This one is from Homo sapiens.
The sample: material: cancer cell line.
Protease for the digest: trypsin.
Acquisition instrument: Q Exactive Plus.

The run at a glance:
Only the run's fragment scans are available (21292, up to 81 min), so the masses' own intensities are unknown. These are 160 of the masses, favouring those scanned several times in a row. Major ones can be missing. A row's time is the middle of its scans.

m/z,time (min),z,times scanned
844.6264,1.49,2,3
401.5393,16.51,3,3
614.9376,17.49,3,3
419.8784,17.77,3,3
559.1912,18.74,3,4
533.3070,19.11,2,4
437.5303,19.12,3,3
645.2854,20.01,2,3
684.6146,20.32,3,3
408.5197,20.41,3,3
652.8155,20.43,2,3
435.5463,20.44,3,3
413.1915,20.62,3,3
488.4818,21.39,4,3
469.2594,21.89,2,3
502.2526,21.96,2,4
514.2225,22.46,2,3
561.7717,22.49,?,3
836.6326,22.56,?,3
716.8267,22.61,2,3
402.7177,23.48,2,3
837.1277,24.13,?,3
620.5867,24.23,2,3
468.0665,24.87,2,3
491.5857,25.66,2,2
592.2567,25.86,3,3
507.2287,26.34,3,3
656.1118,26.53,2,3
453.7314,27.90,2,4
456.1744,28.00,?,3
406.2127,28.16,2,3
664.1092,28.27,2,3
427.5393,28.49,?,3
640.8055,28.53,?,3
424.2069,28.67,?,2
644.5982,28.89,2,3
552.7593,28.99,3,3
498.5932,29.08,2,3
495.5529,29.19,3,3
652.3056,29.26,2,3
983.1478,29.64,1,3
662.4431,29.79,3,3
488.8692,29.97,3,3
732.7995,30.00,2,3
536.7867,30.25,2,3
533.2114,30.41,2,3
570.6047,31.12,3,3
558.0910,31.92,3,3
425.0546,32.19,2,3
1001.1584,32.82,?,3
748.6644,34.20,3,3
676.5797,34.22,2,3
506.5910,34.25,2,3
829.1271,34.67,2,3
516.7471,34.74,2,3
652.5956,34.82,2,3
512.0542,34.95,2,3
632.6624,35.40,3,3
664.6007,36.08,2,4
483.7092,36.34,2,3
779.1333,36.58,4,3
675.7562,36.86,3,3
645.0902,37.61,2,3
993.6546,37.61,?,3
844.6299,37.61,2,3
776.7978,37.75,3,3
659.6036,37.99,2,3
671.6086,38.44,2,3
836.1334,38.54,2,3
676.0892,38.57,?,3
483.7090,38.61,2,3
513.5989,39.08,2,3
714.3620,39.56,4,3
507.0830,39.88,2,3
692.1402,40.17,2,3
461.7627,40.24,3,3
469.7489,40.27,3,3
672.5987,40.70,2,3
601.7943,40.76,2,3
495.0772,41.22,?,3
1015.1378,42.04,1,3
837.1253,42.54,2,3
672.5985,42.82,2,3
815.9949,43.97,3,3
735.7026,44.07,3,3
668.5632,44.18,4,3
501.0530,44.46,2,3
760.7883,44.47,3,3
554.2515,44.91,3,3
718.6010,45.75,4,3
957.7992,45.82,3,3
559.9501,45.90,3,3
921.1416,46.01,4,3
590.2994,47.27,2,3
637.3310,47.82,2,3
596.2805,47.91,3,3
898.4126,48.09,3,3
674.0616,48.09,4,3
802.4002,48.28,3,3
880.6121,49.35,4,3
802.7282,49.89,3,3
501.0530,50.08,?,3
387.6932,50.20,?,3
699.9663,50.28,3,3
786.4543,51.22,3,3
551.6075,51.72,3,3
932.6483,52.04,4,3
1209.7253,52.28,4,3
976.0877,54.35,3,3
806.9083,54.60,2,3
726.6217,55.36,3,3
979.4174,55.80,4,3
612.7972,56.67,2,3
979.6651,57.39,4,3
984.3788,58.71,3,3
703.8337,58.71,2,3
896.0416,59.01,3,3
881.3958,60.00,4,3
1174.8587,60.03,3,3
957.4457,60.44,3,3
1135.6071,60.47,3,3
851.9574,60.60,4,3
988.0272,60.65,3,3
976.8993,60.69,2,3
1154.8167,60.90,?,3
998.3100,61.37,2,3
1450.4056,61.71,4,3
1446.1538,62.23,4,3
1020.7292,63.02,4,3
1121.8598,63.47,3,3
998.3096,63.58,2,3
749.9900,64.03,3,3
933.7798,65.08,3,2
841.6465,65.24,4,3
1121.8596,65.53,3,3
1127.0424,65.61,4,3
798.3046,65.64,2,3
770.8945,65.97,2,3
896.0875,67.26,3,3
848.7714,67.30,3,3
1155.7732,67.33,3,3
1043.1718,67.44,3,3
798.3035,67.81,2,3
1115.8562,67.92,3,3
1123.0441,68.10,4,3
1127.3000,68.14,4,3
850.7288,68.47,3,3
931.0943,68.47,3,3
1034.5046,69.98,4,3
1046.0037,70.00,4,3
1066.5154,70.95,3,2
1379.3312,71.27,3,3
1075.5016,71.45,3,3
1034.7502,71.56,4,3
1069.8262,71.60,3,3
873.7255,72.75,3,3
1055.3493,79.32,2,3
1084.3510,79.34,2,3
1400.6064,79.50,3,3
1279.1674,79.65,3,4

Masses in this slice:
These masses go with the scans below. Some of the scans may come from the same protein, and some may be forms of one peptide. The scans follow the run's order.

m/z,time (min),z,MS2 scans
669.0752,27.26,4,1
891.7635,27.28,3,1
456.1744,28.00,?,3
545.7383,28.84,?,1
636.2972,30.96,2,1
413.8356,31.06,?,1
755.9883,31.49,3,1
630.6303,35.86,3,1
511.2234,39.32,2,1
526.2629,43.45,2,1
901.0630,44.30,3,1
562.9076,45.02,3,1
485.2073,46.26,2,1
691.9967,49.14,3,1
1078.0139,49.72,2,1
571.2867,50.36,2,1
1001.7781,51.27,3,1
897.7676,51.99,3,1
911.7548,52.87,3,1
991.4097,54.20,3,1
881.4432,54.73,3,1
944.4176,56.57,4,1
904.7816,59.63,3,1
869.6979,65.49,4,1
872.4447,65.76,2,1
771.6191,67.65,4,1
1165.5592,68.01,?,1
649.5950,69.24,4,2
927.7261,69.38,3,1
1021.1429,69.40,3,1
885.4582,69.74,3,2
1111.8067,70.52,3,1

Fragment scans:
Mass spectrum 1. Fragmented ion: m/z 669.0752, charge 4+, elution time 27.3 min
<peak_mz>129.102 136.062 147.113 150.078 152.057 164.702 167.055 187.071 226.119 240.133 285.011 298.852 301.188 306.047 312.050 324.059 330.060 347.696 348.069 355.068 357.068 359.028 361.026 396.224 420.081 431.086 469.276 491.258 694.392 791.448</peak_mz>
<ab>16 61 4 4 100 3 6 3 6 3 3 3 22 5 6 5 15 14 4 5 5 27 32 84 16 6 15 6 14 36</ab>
Peak identities: y1-H2O at 129.102, y1 at 147.113, internal-APG at 226.119, b2-H2O at 240.133, y3 at 301.188, y7++ at 347.696, y8++ at 396.224, y5 at 469.276, internal-PAPPQ at 491.258, y7 at 694.392, y8 at 791.448
Top hit: KETTSGTSTEPVKNSS(ph)PAPPQPAPGK (prob. 35%); or KETTSGTSTEPVKNS(ph)SPAPPQPAPGK (prob. 10%)

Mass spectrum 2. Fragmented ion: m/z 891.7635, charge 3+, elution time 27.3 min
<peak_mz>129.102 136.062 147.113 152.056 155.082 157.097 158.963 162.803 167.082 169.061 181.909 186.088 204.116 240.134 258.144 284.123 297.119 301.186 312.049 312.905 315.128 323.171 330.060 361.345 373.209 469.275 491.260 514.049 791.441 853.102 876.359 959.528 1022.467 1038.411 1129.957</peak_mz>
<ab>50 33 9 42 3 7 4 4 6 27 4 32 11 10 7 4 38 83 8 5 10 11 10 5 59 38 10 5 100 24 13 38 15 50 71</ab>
Peak identities: y1-H2O at 129.102, y1 at 147.113, b2-H2O at 240.134, b2 at 258.144, y3 at 301.186, internal-PPQ at 323.171, y5 at 469.275, internal-PAPPQ at 491.260, y8 at 791.441, y10 at 959.528, b10 at 1022.467
Top hit: KETTSGTSTEPVKNSS(ph)PAPPQPAPGK (prob. 70%); or KETTSGTSTEPVKNS(ph)SPAPPQPAPGK (prob. 20%)

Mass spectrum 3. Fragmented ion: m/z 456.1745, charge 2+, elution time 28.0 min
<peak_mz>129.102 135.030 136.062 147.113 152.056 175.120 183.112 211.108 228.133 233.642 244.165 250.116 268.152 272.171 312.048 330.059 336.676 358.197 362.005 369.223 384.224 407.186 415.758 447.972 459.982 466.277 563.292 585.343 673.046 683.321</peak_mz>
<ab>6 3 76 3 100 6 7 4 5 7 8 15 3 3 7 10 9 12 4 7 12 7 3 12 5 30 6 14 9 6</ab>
Peak identities: y1 at 175.120, y4++ at 233.642, y5-H3PO4++ at 268.152, y2 at 272.171, y3 at 369.223, p-H3PO4++ at 407.186, y4 at 466.277
Top hit: T(ph)PS(ph)PPPR (prob. 99%)

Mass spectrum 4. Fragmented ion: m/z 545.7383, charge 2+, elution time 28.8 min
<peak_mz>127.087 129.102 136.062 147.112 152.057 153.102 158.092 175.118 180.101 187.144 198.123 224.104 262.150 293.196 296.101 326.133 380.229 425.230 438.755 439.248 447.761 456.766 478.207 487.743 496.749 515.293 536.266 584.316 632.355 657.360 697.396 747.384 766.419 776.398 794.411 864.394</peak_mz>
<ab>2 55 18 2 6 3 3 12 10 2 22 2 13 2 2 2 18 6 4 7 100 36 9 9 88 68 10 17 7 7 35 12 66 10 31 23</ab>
Peak identities: y1-NH3 at 158.092, y1 at 175.118, b2-H3PO4 at 198.123, y2 at 262.150, b2 at 296.101, b4-H3PO4 at 478.207, p-H3PO4++ at 496.749, y5 at 515.293, y6-H3PO4 at 584.316, y7-H3PO4 at 697.396, y8-H3PO4 at 864.394
Top hit: KS(ph)LS(ph)PGVSR (prob. 99%)

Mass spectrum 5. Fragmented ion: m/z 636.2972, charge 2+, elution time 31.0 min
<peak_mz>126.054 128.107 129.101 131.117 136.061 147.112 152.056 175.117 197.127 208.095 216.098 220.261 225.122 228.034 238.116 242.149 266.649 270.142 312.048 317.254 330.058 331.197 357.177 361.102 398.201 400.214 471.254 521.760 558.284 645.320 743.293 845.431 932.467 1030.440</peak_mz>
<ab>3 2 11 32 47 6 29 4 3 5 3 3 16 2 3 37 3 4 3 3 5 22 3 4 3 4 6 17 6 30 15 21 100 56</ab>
Peak identities: y1-H2O at 129.101, y1 at 147.112, internal-QS at 216.098, b2-NH3 at 225.122, b2 at 242.149, y3 at 331.197, b4-H2O at 398.201, y4-H3PO4 at 400.214, y5-H3PO4 at 471.254, y6-H3PO4 at 558.284, y7-H3PO4 at 645.320, y7 at 743.293, y9-H3PO4 at 845.431, y10-H3PO4 at 932.467, y10 at 1030.440
Top hit: IQSSLSSAS(ph)PSK (prob. 98%)

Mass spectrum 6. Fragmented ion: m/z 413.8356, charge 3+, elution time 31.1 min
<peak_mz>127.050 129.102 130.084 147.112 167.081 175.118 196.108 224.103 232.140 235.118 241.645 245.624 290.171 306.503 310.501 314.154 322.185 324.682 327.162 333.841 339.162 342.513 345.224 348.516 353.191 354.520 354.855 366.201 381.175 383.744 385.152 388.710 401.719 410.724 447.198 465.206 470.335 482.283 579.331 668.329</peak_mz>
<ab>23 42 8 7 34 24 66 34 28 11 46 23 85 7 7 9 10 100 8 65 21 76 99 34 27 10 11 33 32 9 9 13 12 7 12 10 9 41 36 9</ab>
Peak identities: b2-H3PO4 at 127.050, y1 at 175.118, b3-H3PO4 at 224.103, y2 at 232.140, internal-PH at 235.118, y4++ at 241.645, y5++ at 290.171, y6-H3PO4++ at 324.682, y9+++ at 339.162, y3 at 345.224, p-H3PO4+++ at 381.175, y8-H3PO4++ at 410.724, y4 at 482.283, y5 at 579.331
Top hit: GS(ph)PATS(ph)PHLGR (prob. 90%); or GS(ph)PAT(ph)SPHLGR (prob. 5%)

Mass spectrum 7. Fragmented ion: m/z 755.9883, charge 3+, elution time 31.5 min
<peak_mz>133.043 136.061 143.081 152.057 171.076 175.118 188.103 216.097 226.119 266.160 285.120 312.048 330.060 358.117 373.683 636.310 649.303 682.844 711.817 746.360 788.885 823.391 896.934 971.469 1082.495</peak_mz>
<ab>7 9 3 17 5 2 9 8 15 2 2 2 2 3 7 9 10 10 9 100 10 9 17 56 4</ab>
Peak identities: imm(C(cam)) at 133.043, y1 at 175.118, a2 at 188.103, b2 at 216.097, internal-QP at 226.119, internal-HK at 266.160, b3-H2O at 358.117, y8++ at 373.683, y7 at 649.303, y13++ at 682.844, b12-H3PO4++ at 711.817, y8 at 746.360, y15++ at 788.885, y16-H3PO4++ at 823.391, y17-H3PO4++ at 896.934, y10 at 971.469, y11-NH3 at 1082.495
Top hit: NTC(cam)FS(ph)PDHKQPQPGTAGGMR (prob. 90%)

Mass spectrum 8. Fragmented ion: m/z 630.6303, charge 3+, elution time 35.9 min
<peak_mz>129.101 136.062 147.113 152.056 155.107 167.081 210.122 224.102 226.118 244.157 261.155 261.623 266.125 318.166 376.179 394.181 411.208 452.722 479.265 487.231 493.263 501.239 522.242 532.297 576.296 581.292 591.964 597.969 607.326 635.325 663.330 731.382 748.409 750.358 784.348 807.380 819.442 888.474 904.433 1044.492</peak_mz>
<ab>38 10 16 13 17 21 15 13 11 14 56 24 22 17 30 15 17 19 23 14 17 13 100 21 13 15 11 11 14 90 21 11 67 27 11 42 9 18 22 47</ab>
Peak identities: y1-H2O at 129.101, y1 at 147.113, y2 at 261.155, b4++ at 261.623, b2 at 266.125, b5++ at 318.166, y3 at 376.179, b3 at 394.181, y9++ at 452.722, y10-H3PO4++ at 487.231, b9-H3PO4++ at 493.263, b4 at 522.242, y5 at 576.296, p-H3PO4+++ at 597.969, a5 at 607.326, b5 at 635.325, y6 at 663.330, b6-NH3 at 731.382, b6 at 748.409, y7 at 750.358, y8 at 807.380, b7 at 819.442, b8-H3PO4 at 888.474, y9 at 904.433, y11-H3PO4 at 1044.492
Top hit: HQQQLLAS(ph)PGSSTVDNK (prob. 99%)

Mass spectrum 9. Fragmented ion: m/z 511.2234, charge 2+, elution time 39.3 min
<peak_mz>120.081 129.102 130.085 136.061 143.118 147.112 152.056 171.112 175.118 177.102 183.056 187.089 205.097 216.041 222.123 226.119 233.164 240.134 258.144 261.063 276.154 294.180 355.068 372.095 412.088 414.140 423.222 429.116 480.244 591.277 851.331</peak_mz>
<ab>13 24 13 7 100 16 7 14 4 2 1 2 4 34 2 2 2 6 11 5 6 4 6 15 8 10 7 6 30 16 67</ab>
Peak identities: imm(F) at 120.081, y1-H2O at 129.102, y1-NH3 at 130.085, a2 at 143.118, y1 at 147.112, b2 at 171.112, internal-GF-CO at 177.102, internal-GF at 205.097, imm(Y(ph)) at 216.041, y2-H2O at 258.144, y2 at 276.154, internal-Y(ph)Q at 372.095, b3 at 414.140, y3 at 423.222, internal-Y(ph)QG at 429.116, y4 at 480.244, y5-NH3 at 591.277, y6 at 851.331
Top hit: GIY(ph)QGFEK (prob. 99%)

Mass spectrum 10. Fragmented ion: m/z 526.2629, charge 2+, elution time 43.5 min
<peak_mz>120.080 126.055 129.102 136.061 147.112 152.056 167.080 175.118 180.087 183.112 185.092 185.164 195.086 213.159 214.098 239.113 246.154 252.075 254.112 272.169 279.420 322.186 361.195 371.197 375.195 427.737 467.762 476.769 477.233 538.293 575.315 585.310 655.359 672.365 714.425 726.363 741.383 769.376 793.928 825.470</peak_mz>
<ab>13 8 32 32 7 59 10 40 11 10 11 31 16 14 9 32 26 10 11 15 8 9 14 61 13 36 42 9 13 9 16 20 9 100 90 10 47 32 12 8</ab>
Peak identities: internal-PS-H2O at 167.080, y1 at 175.118, internal-PS at 185.092, a2 at 185.164, b2 at 213.159, y2 at 246.154, y7-H3PO4++ at 371.197, y3 at 375.195, y8-H3PO4++ at 427.737, y5 at 575.315, y6 at 672.365, y7-H3PO4 at 741.383
Top hit: VLS(ph)PSLEAR (prob. 99%)

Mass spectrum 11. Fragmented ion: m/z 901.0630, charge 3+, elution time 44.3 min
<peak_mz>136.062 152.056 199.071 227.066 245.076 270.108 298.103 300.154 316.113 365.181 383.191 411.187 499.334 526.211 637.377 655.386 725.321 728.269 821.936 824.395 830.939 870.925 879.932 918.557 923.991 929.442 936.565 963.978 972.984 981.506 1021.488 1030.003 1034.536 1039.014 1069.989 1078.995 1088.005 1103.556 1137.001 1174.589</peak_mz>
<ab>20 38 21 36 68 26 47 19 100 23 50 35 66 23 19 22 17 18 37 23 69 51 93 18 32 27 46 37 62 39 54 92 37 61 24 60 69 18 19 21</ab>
Peak identities: b2-H2O at 227.066, b2 at 245.076, b3-H2O at 298.103, internal-DAL at 300.154, b3 at 316.113, b4-H2O at 411.187, y4 at 499.334, b5-H2O at 526.211, y6-H3PO4 at 655.386, b7-H2O at 728.269, y7 at 824.395, y17-H3PO4++ at 879.932, y9-H3PO4 at 936.565, y19-H3PO4++ at 972.984, y9 at 1034.536, y21-H3PO4++ at 1088.005, y10-H3PO4 at 1103.556, y21++ at 1137.001, y11-H3PO4 at 1174.589
Top hit: EDALDDSVSSSSVHAS(ph)PLASS(ph)PVRK (prob. 80%); or EDALDDSVSSSSVHAS(ph)PLAS(ph)SPVRK (prob. 10%)

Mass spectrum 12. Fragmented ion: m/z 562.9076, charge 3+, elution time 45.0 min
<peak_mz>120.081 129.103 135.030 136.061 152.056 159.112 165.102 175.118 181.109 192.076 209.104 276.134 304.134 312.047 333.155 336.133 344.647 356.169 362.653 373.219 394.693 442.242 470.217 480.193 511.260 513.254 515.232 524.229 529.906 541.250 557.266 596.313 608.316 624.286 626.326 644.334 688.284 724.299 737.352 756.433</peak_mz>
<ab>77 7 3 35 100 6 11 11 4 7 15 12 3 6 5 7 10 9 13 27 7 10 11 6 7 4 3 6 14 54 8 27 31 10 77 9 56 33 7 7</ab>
Peak identities: imm(F) at 120.081, y1 at 175.118, a2 at 181.109, b2 at 209.104, internal-FQ at 276.134, internal-FNA at 333.155, b6-NH3++ at 336.133, b6++ at 344.647, b3 at 356.169, y6++ at 362.653, y3 at 373.219, y4-H3PO4 at 442.242, b4 at 470.217, a5 at 513.254, b5-NH3 at 524.229, b5 at 541.250, b6-CH4SO at 624.286, y6-H3PO4 at 626.326, b6 at 688.284, y6 at 724.299
Top hit: AHFNAM(ox)FQPSS(ph)PTR (prob. 95%); or AHFNAM(ox)FQPS(ph)SPTR (prob. 5%)

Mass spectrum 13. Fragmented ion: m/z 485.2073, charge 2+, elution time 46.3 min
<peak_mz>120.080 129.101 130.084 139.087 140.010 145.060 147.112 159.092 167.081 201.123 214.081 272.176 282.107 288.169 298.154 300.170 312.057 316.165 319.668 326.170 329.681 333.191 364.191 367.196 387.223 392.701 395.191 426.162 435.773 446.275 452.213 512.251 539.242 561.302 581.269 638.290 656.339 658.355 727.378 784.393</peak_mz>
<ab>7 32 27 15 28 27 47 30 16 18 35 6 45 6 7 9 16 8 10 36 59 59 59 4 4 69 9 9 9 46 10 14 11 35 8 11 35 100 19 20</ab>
Peak identities: y1-H2O at 129.101, y1-NH3 at 130.084, b2 at 145.060, y1 at 147.112, imm(W) at 159.092, b3-H3PO4 at 214.081, internal-LW-CO at 272.176, internal-LW at 300.170, b3 at 312.057, y2-NH3 at 316.165, internal-PDL at 326.170, y5++ at 329.681, y2 at 333.191, y6-H3PO4++ at 364.191, y7-H3PO4++ at 392.701, b5-H3PO4 at 426.162, y3 at 446.275, internal-PDLW at 512.251, b6-H3PO4 at 539.242, y4 at 561.302, y5 at 658.355, y6-H3PO4 at 727.378, y7-H3PO4 at 784.393
Top hit: SGS(ph)PDLWK (prob. 99%)

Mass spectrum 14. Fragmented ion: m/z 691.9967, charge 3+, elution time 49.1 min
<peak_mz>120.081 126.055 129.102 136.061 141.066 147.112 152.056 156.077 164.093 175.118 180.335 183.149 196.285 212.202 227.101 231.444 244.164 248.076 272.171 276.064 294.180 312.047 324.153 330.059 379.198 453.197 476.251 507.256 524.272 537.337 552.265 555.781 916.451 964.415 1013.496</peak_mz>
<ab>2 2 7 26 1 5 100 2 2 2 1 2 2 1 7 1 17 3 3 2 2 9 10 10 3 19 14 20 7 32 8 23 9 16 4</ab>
Peak identities: y1-H2O at 129.102, y1 at 147.112, y2 at 244.164, internal-VPP at 294.180, internal-PEP at 324.153, internal-EPPE at 453.197, y9++ at 507.256, y5 at 537.337, internal-PPEEV at 552.265, y10++ at 555.781, y8 at 916.451, b9 at 964.415, y9 at 1013.496
Top hit: EGPEPPEEVPPPTT(ph)PPVPK (prob. 70%); or EGPEPPEEVPPPT(ph)TPPVPK (prob. 15%)

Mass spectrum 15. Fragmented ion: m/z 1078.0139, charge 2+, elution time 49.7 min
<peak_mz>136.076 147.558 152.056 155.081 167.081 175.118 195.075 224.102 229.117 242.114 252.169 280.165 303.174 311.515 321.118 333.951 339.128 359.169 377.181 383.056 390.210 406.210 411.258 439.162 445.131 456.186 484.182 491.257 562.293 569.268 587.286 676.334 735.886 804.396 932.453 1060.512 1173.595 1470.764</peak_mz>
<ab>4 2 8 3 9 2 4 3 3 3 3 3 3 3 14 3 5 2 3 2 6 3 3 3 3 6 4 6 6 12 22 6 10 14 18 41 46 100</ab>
Peak identities: imm(Y) at 136.076, internal-PG at 155.081, y1 at 175.118, internal-PGS-H2O at 224.102, internal-PGS at 242.114, b3-H3PO4 at 280.165, y2 at 303.174, y3 at 390.210, internal-PTVI at 411.258, y4 at 491.257, y5 at 562.293, b6-H3PO4 at 587.286, y6 at 676.334, y13++ at 735.886, y7 at 804.396, y8 at 932.453, y9 at 1060.512, y10 at 1173.595, y13 at 1470.764
Top hit: LS(ph)PGSYPTVIQQQNATSQR (prob. 75%); or LSPGS(ph)YPTVIQQQNATSQR (prob. 20%)

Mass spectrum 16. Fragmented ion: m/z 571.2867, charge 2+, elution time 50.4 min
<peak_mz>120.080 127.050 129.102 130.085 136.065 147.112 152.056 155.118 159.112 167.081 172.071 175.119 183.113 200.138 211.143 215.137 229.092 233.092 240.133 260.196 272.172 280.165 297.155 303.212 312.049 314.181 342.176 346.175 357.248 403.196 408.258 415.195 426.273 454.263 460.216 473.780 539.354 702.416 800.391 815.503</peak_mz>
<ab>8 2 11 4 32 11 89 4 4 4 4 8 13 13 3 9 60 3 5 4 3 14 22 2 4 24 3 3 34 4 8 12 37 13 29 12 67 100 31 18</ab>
Peak identities: y1-H2O at 129.102, y1-NH3 at 130.085, y1 at 147.112, internal-GN at 172.071, internal-PL at 211.143, b3 at 229.092, y2 at 260.196, a4 at 314.181, b4 at 342.176, y3 at 357.248, y4-H3PO4 at 426.273, y5-H3PO4 at 539.354, y6-H3PO4 at 702.416, y6 at 800.391, y7-H3PO4 at 815.503
Top hit: GGNIYIS(ph)PLK (prob. 99%)

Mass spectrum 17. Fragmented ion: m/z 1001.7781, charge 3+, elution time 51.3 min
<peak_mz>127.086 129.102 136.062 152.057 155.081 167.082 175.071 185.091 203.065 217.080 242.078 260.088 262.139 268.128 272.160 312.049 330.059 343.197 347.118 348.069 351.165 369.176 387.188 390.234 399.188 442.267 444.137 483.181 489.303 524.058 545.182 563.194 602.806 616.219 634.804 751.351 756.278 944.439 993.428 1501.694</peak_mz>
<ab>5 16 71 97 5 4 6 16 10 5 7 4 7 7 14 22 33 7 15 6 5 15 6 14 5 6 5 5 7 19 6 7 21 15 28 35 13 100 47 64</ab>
Peak identities: y1-H2O at 129.102, internal-PS-H2O at 167.082, a2 at 175.071, internal-PS at 185.091, b2 at 203.065, internal-DT at 217.080, b3-H2O at 242.078, b3 at 260.088, y2 at 262.139, internal-SAI at 272.160, internal-VKD at 343.197, b4 at 347.118, y3 at 390.234, internal-PSVD at 399.188, internal-VVKD at 442.267, b5-H2O at 444.137, y4 at 489.303, b6-H2O at 545.182, b6 at 563.194, b7-H2O at 616.219, y14-H2O++ at 751.351, y18-H3PO4++ at 944.439, y18++ at 993.428, y14-H2O at 1501.694
Top hit: DSGSDTASAIIPSTT(ph)PSVDSDDESVVKDK (prob. 35%); or DSGSDTASAIIPSTTPSVDSDDES(ph)VVKDK (prob. 15%); or DSGSDTASAIIPSTTPSVDS(ph)DDESVVKDK (prob. 15%); or DSGSDTASAIIPSTTPS(ph)VDSDDESVVKDK (prob. 10%)

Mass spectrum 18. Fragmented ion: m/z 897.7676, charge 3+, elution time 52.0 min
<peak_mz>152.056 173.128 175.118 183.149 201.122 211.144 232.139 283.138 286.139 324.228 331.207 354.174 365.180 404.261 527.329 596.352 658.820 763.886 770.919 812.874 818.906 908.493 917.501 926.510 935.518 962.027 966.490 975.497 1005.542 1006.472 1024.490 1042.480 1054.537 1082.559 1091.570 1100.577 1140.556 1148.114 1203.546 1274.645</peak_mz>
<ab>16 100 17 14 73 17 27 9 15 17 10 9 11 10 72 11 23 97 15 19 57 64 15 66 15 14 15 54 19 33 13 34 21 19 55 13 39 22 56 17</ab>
Peak identities: a2 at 173.128, y1 at 175.118, b2 at 201.122, y2 at 232.139, internal-LGD at 286.139, y3 at 331.207, y5 at 527.329, y6-H3PO4 at 596.352, y9-H3PO4 at 908.493, y18-H3PO4++ at 975.497, y9 at 1006.472, y18++ at 1024.490, y20-H3PO4++ at 1054.537, y22-H3PO4++ at 1140.556
Top hit: SLLGDSAPTLHLNKGT(ph)PSQS(ph)PVVGR (prob. 80%); or SLLGDSAPT(ph)LHLNKGTPSQS(ph)PVVGR (prob. 5%)

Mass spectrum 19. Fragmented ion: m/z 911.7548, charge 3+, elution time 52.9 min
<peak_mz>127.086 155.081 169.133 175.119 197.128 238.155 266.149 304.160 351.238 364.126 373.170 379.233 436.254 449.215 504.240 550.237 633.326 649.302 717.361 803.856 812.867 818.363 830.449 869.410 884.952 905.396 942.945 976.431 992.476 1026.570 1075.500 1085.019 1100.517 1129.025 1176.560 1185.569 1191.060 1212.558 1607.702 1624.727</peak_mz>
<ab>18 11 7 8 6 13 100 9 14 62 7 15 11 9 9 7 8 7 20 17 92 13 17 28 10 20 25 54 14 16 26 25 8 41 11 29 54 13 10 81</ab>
Peak identities: internal-PV-CO at 169.133, y1 at 175.119, internal-PV at 197.128, b3-H3PO4 at 266.149, y2 at 304.160, b3 at 364.126, internal-GSEV at 373.170, b4-H3PO4 at 379.233, b5-H3PO4 at 436.254, y4 at 504.240, internal-PNSNH at 550.237, internal-PNSNHV at 649.302, y16-H2O++ at 803.856, y16++ at 812.867, y8 at 818.363, y17++ at 869.410, y9 at 905.396, y18++ at 942.945, y10 at 976.431, y19++ at 992.476, y11 at 1075.500, y21++ at 1100.517, y22++ at 1129.025, y23-H2O++ at 1176.560, y23++ at 1185.569, y12 at 1212.558, y16-NH3 at 1607.702, y16 at 1624.727
Top hit: S(ph)PVIGSEVFLPNSNHVASGAGEAEER (prob. 99%)

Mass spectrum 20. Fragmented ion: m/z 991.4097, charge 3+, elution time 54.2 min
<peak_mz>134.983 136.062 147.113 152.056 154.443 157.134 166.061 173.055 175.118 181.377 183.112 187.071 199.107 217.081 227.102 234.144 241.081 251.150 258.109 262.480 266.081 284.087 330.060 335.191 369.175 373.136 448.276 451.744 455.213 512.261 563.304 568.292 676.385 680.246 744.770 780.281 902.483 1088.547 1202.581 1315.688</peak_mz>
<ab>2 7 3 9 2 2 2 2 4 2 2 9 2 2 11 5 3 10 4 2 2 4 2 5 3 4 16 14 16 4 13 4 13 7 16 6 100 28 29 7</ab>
Peak identities: y1 at 147.113, internal-DG at 173.055, internal-GE at 187.071, internal-EP-CO at 199.107, internal-SE at 217.081, internal-EP at 227.102, y2 at 234.144, b2 at 251.150, internal-GEA at 258.109, y3 at 335.191, internal-DGEA at 373.136, y4 at 448.276, y8++ at 451.744, internal-PELD at 455.213, b5 at 512.261, y5 at 563.304, y6 at 676.385, b13-H3PO4++ at 680.246, b14-H3PO4++ at 744.770, b15-H3PO4++ at 780.281, y8 at 902.483, y10 at 1088.547, y11 at 1202.581
Top hit: LHGGFDS(ph)DC(cam)SEDGEALNGEPELDLTSK (prob. 55%); or LHGGFDSDC(cam)S(ph)EDGEALNGEPELDLTSK (prob. 40%)

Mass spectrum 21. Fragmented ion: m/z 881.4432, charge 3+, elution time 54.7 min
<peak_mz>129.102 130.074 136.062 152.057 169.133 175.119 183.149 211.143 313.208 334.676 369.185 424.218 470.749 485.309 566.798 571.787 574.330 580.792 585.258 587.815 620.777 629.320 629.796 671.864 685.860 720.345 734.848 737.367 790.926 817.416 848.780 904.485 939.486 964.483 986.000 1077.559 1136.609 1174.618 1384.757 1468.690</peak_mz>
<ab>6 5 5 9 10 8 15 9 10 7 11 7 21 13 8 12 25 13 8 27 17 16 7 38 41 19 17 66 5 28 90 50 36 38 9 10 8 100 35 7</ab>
Peak identities: y1 at 175.119, internal-PI-CO at 183.149, internal-PI at 211.143, b2 at 313.208, b5++ at 334.676, b6-H3PO4++ at 369.185, internal-PPASA at 424.218, y5 at 574.330, b11-H3PO4++ at 580.792, b10-H2O++ at 585.258, y11++ at 587.815, b11-H2O++ at 620.777, b12-H3PO4++ at 629.320, b13-H3PO4++ at 685.860, b13++ at 734.848, b6-H3PO4 at 737.367, b15-H3PO4++ at 790.926, y8 at 817.416, p-H3PO4+++ at 848.780, y18++ at 904.485, y9 at 964.483, b19-H3PO4++ at 986.000, y10 at 1077.559, y11 at 1174.618, y13 at 1384.757, b13 at 1468.690
Top hit: RREPES(ph)PPASAPIPLFGADTIGQR (prob. 90%)

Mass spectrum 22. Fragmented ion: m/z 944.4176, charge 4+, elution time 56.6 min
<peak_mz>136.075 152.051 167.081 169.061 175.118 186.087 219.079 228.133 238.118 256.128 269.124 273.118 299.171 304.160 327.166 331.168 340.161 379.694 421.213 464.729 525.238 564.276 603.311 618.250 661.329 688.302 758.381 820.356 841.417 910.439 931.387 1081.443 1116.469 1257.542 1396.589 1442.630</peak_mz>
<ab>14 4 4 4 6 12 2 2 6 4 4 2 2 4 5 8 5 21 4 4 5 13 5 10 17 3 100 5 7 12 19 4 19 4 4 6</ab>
Peak identities: imm(Y) at 136.075, b2-NH3 at 169.061, y1 at 175.118, b2 at 186.087, internal-SM at 219.079, internal-GAV at 228.133, internal-PSA-H2O at 238.118, internal-PSA at 256.128, internal-PGN at 269.124, internal-SQG at 273.118, internal-GAVA at 299.171, y2 at 304.160, internal-PSAA at 327.166, y5++ at 331.168, b4 at 340.161, y6++ at 379.694, y7-H3PO4++ at 421.213, y8-H3PO4++ at 464.729, b6 at 525.238, y4 at 564.276, internal-PSAAYL at 603.311, internal-PGNAYD at 618.250, y5 at 661.329, b7 at 688.302, y6 at 758.381, y7-H3PO4 at 841.417, b10 at 931.387, b12 at 1116.469, y12 at 1396.589, b16 at 1442.630
Top hit: GQPGNAYDGAGQPSAAYLSMSQGAVANANST(ph)PPPYER (prob. 90%)

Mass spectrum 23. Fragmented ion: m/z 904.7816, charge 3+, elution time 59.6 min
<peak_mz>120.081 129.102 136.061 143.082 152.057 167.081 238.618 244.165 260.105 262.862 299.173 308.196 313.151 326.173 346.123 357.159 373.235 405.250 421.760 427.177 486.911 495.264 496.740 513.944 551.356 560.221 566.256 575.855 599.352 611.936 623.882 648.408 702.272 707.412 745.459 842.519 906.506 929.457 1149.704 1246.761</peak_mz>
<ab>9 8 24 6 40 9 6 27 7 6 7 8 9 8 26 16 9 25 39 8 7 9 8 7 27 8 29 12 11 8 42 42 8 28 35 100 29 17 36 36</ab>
Peak identities: nothing assigned
Top hit: no confident match

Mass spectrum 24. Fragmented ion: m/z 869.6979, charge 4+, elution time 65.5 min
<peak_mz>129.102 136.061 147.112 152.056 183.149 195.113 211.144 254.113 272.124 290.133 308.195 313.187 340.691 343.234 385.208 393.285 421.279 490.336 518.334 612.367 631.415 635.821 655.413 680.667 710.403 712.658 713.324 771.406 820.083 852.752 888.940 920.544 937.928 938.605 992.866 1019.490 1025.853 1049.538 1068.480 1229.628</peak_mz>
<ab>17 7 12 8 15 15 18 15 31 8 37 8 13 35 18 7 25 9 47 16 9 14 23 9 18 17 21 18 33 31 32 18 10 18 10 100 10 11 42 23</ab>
Peak identities: y1-H2O at 129.102, y1 at 147.112, internal-LP-CO at 183.149, internal-PP at 195.113, internal-LP at 211.144, b3-H2O at 272.124, b3 at 290.133, internal-LPP at 308.195, internal-PSK at 313.187, y3 at 343.234, b4-H2O at 385.208, internal-LPPL at 421.279, internal-PPLPL at 518.334, y11++ at 612.367, internal-PLPPLL at 631.415, y6 at 655.413, b7 at 710.403, y19+++ at 712.658, y23+++ at 852.752, b9 at 920.544, y19-H3PO4++ at 1019.490, y19++ at 1068.480, y23-H3PO4++ at 1229.628
Top hit: TSTLPPLPLPPLLPGDDDMDS(ph)PKETLPSKPVK (prob. 85%)

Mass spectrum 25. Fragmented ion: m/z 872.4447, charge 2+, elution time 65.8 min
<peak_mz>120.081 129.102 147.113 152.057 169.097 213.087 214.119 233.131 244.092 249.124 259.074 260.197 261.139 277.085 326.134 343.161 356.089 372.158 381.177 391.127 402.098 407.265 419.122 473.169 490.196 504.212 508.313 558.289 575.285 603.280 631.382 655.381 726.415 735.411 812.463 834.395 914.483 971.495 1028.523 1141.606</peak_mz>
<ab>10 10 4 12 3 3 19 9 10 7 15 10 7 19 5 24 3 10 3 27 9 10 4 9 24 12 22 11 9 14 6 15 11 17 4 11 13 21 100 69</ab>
Peak identities: imm(F) at 120.081, y1-H2O at 129.102, y1 at 147.113, b2 at 214.119, internal-NE at 244.092, internal-FT at 249.124, internal-EM(ox)-H2O at 259.074, y2 at 260.197, internal-EM(ox) at 277.085, b3-NH3 at 326.134, b3 at 343.161, internal-NEM(ox) at 391.127, y3 at 407.265, b4-NH3 at 473.169, b4 at 490.196, internal-NEM(ox)I at 504.212, y4 at 508.313, a5 at 575.285, b5 at 603.280, y5 at 655.381, y6 at 726.415, y8 at 914.483, y9 at 971.495, y10 at 1028.523, y11 at 1141.606
Top hit: VNEM(ox)IIGGGMAFTFLK (prob. 99%)

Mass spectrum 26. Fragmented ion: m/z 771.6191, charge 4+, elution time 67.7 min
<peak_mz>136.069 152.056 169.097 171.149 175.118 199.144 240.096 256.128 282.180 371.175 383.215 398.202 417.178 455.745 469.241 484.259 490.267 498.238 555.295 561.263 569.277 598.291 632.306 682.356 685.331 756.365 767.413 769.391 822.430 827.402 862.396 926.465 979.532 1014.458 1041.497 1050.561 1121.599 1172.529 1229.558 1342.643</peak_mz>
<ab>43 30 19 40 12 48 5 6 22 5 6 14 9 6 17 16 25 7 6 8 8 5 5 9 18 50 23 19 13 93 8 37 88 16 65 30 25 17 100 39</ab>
Peak identities: y1 at 175.118, b4-NH3++ at 240.096, internal-PAL at 282.180, internal-MAAP at 371.175, y3 at 383.215, internal-PALMA at 484.259, y9++ at 490.267, y4 at 498.238, internal-PALMAA at 555.295, y5 at 569.277, b11-H3PO4++ at 598.291, y6 at 682.356, y15++ at 767.413, y7 at 769.391, y16-H2O++ at 822.430, b8-H3PO4 at 862.396, y9 at 979.532, y10 at 1050.561, y11 at 1121.599, y25-NH3++ at 1342.643
Top hit: SKS(ph)LS(ph)PSLLGYQ(deam)QPALMAAPLSLADAHR (prob. 25%); or SKS(ph)LS(ph)PSLLGYQQ(deam)PALMAAPLSLADAHR (prob. 20%); or S(ph)KSLS(ph)PSLLGYQQPALMAAPLSLADAHR via the M+1 peak (prob. 20%); or SKS(ph)LS(ph)PSLLGYQQPALMAAPLSLADAHR via the M+1 peak (prob. 5%)

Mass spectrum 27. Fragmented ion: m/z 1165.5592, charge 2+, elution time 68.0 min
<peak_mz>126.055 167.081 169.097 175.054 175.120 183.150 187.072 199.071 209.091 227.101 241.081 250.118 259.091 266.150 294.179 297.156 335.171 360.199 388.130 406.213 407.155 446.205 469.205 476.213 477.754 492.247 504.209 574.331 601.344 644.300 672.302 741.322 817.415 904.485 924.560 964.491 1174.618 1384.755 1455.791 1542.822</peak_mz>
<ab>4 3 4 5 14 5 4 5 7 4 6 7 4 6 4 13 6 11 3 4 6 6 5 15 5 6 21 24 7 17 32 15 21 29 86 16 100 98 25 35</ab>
Compared with scan 21, this peptide measures about 312.20 Da lighter. The peaks in common include scan 21's y1, y5, y8, y9, y11, y13 and y18++.
Peak identities: internal-PA at 169.097, y1 at 175.120, internal-AD at 187.072, b2-H2O at 209.091, b2 at 227.101, internal-PPA at 266.150, y3 at 360.199, y5 at 574.331, y8 at 817.415, y18++ at 904.485, y9 at 964.491, y11 at 1174.618, y13 at 1384.755, y14 at 1455.791, y15 at 1542.822
Top hit: EPES(ph)PPASAPIPLFGADTIGQR (prob. 99%)

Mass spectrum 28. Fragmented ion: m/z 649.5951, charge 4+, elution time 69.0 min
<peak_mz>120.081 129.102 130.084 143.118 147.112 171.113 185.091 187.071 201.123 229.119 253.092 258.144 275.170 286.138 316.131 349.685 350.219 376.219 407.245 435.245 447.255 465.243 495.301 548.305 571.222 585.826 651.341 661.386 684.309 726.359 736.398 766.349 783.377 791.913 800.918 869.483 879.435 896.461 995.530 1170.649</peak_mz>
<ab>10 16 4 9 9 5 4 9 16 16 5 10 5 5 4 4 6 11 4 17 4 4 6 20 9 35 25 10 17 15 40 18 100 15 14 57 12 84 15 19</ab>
Peak identities: imm(F) at 120.081, y1-H2O at 129.102, y1-NH3 at 130.084, internal-GI-CO at 143.118, y1 at 147.112, internal-GI at 171.113, internal-EG at 187.071, internal-TV at 201.123, internal-VE at 229.119, internal-HD at 253.092, y2-NH3 at 258.144, y2 at 275.170, internal-VEG at 286.138, b3 at 350.219, y3 at 376.219, y8++ at 435.245, y4 at 447.255, b4 at 465.243, y5 at 548.305, y11++ at 585.826, y12++ at 651.341, y6 at 661.386, b6 at 726.359, y14++ at 736.398, b7-NH3 at 766.349, b7 at 783.377, y15-H2O++ at 791.913, y15++ at 800.918, y8 at 869.483, b8-NH3 at 879.435, b8 at 896.461, b9 at 995.530, y11 at 1170.649
Top hit: VIHDNFGIVEGLMTTVHAITATQK (prob. 99%)

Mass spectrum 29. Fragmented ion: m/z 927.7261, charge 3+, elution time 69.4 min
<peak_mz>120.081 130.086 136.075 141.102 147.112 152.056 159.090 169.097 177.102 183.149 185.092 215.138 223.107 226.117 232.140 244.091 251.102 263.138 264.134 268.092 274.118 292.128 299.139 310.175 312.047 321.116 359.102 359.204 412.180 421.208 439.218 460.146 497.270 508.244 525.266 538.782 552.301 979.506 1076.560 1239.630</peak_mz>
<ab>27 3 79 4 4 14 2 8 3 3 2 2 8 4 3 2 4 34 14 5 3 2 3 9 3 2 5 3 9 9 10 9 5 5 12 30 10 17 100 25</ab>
Peak identities: imm(F) at 120.081, y1-NH3 at 130.086, imm(Y) at 136.075, internal-PA-CO at 141.102, y1 at 147.112, internal-PA at 169.097, internal-SY-CO at 223.107, internal-QD at 244.091, internal-SY at 251.102, internal-GFS-H2O at 274.118, internal-GFS at 292.128, y2 at 310.175, b3-H3PO4 at 359.102, internal-PAEN at 412.180, y3-H2O at 421.208, y3 at 439.218, b4-H3PO4 at 460.146, internal-PAENL at 525.266, y9++ at 538.782, y4 at 552.301, y8 at 979.506, y9 at 1076.560, y10 at 1239.630
Top hit: S(ph)C(cam)ETSSQDLGFSYYPAENLIEYK (prob. 50%); or SC(cam)ETSSQDLGFS(ph)YYPAENLIEYK (prob. 10%); or SC(cam)ETSS(ph)QDLGFSYYPAENLIEYK (prob. 10%); or SC(cam)ETS(ph)SQDLGFSYYPAENLIEYK (prob. 5%)

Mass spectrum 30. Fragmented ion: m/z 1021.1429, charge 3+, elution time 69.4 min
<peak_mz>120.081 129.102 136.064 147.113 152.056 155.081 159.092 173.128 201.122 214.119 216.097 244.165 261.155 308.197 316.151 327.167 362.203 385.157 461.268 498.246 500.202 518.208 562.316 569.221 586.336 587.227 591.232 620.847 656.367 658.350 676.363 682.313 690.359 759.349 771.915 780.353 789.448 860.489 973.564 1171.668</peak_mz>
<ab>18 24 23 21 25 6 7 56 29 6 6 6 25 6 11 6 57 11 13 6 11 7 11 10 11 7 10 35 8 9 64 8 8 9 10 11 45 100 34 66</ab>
Peak identities: y1-H2O at 129.102, y1 at 147.113, a2 at 173.128, b2 at 201.122, internal-NT at 216.097, y2 at 261.155, b3 at 316.151, y3 at 362.203, y4 at 461.268, b5-H2O at 500.202, b5 at 518.208, y5 at 562.316, y11++ at 586.336, b6-H2O at 587.227, y12-H3PO4++ at 620.847, y13-H3PO4++ at 656.367, y6-H2O at 658.350, y6 at 676.363, y16-H3PO4++ at 771.915, y7 at 789.448, y8 at 860.489, y9 at 973.564, y11 at 1171.668
Top hit: SIDSDSLGMEC(cam)IISGSAS(ph)PTLAINTVTNK (prob. 90%)

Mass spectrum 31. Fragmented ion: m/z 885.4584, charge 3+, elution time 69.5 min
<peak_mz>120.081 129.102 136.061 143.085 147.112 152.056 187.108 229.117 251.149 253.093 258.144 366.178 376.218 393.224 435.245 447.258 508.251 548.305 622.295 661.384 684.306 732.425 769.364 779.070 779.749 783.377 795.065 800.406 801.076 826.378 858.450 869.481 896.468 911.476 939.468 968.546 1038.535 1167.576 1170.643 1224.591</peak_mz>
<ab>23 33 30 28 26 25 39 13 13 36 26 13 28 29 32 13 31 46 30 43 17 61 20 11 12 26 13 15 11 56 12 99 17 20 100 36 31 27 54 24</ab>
Compared with scan 28, the neutral mass is about 59.00 Da heavier. Shared peaks include that scan's y1, y3, y4, y5, y6, y8, y8++ and y11.
Peak identities: imm(F) at 120.081, y1-H2O at 129.102, y1 at 147.112, internal-VE at 229.117, internal-IH at 251.149, internal-HD at 253.093, y2-NH3 at 258.144, internal-IHD at 366.178, y3 at 376.218, b3 at 393.224, y8++ at 435.245, y4 at 447.258, b4 at 508.251, y5 at 548.305, b5 at 622.295, y6 at 661.384, y7 at 732.425, b6 at 769.364, y15-NH3++ at 800.406, b7 at 826.378, y16++ at 858.450, y8 at 869.481, a8 at 911.476, b8 at 939.468, y9 at 968.546, b9 at 1038.535, b10 at 1167.576, y11 at 1170.643, b11 at 1224.591
Top hit: (carb)-VIHDNFGIVEGLM(ox)TTVHAITATQK (prob. 85%)

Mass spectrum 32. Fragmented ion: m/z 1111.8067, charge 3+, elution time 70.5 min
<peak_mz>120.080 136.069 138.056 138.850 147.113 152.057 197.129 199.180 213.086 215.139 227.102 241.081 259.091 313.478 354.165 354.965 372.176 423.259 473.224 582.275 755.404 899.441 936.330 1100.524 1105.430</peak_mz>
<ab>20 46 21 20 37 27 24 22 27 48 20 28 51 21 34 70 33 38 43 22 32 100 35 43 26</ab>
Peak identities: imm(F) at 120.080, y1 at 147.113, b2-H2O at 241.081, b2 at 259.091, b3-H2O at 354.165, b3 at 372.176, y3 at 423.259, b5-H2O at 582.275, y6 at 755.404, y10 at 1100.524
Top hit: EELLDGEDY(ph)NFLQGASDQESNGSANFYIK (prob. 40%); or EELLDGEDYNFLQGAS(ph)DQESNGSANFYIK (prob. 10%); or EELLDGEDYNFLQGASDQESNGS(ph)ANFYIK (prob. 5%)

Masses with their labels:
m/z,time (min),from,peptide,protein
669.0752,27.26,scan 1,KETTSGTSTEPVKNSS(ph)PAPPQPAPGK (only a guess),"CDK12, if the peptide is right"
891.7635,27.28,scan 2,KETTSGTSTEPVKNSS(ph)PAPPQPAPGK (site uncertain),CDK12
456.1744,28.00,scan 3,T(ph)PS(ph)PPPR,SRRM1
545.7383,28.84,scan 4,KS(ph)LS(ph)PGVSR,ACIN1
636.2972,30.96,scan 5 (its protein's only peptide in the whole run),IQSSLSSAS(ph)PSK,OBI1 (rests on one peptide)
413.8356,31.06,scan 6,GS(ph)PATS(ph)PHLGR (site uncertain),RIN1
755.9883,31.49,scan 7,NTC(cam)FS(ph)PDHKQPQPGTAGGMR,TTC28
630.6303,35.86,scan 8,HQQQLLAS(ph)PGSSTVDNK,XPO4
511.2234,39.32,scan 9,GIY(ph)QGFEK,PRKCD
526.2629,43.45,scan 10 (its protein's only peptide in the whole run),VLS(ph)PSLEAR,ATAD3A (or a close relative) (rests on one peptide)
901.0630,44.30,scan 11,EDALDDSVSSSSVHAS(ph)PLASS(ph)PVRK (site uncertain),RANBP2 (or a close relative)
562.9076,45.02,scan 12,AHFNAM(ox)FQPSS(ph)PTR (site uncertain),GTF3C2
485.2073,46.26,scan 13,SGS(ph)PDLWK,CHAMP1
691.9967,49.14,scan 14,EGPEPPEEVPPPTT(ph)PPVPK (site uncertain),PRRC2A
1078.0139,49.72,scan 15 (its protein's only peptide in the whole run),LS(ph)PGSYPTVIQQQNATSQR (site uncertain),NFATC2 (rests on one peptide)
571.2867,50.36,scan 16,GGNIYIS(ph)PLK,RB1
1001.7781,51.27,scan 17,DSGSDTASAIIPSTT(ph)PSVDSDDESVVKDK (only a guess),"RAB11FIP1, if the peptide is right"
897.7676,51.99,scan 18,SLLGDSAPTLHLNKGT(ph)PSQS(ph)PVVGR (site uncertain),AGFG1
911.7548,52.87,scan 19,S(ph)PVIGSEVFLPNSNHVASGAGEAEER,PML
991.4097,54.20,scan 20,LHGGFDS(ph)DC(cam)SEDGEALNGEPELDLTSK (site uncertain),GTPBP1
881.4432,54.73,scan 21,RREPES(ph)PPASAPIPLFGADTIGQR,TTC28
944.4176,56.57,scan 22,GQPGNAYDGAGQPSAAYLSMSQGAVANANST(ph)PPPYER,RBM14
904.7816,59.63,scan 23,unknown,-
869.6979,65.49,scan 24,TSTLPPLPLPPLLPGDDDMDS(ph)PKETLPSKPVK,CDK12
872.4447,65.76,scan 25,VNEM(ox)IIGGGMAFTFLK,PGK1
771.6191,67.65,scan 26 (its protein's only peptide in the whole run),SKS(ph)LS(ph)PSLLGYQ(deam)QPALMAAPLSLADAHR (only a guess),"NFATC2, if the peptide is right (rests on one peptide)"
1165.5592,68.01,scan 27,EPES(ph)PPASAPIPLFGADTIGQR,TTC28
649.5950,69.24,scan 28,VIHDNFGIVEGLMTTVHAITATQK,GAPDH
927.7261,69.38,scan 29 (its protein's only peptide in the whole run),S(ph)C(cam)ETSSQDLGFSYYPAENLIEYK (uncertain),"PHF10, if the peptide is right (rests on one peptide)"
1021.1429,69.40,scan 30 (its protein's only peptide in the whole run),SIDSDSLGMEC(cam)IISGSAS(ph)PTLAINTVTNK,FOXJ3 (rests on one peptide)
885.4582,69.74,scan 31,(carb)-VIHDNFGIVEGLM(ox)TTVHAITATQK,GAPDH
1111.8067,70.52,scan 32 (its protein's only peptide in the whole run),EELLDGEDY(ph)NFLQGASDQESNGSANFYIK (only a guess),"MBTD1, if the peptide is right (rests on one peptide)"

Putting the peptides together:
- Scans 2 and 24: 2 peptides of Cyclin-dependent kinase 12 (CDK12, Q9NYV4). These scans cover residues 624-655 and 1068-1093 of its 1490 residues. Scan 1 may belong here too.
- Scans 7, 21 and 27: 3 peptides of Tetratricopeptide repeat protein 28 (TTC28, Q96AY4). These scans cover residues 23-46 and 2075-2094 of its 2481 residues.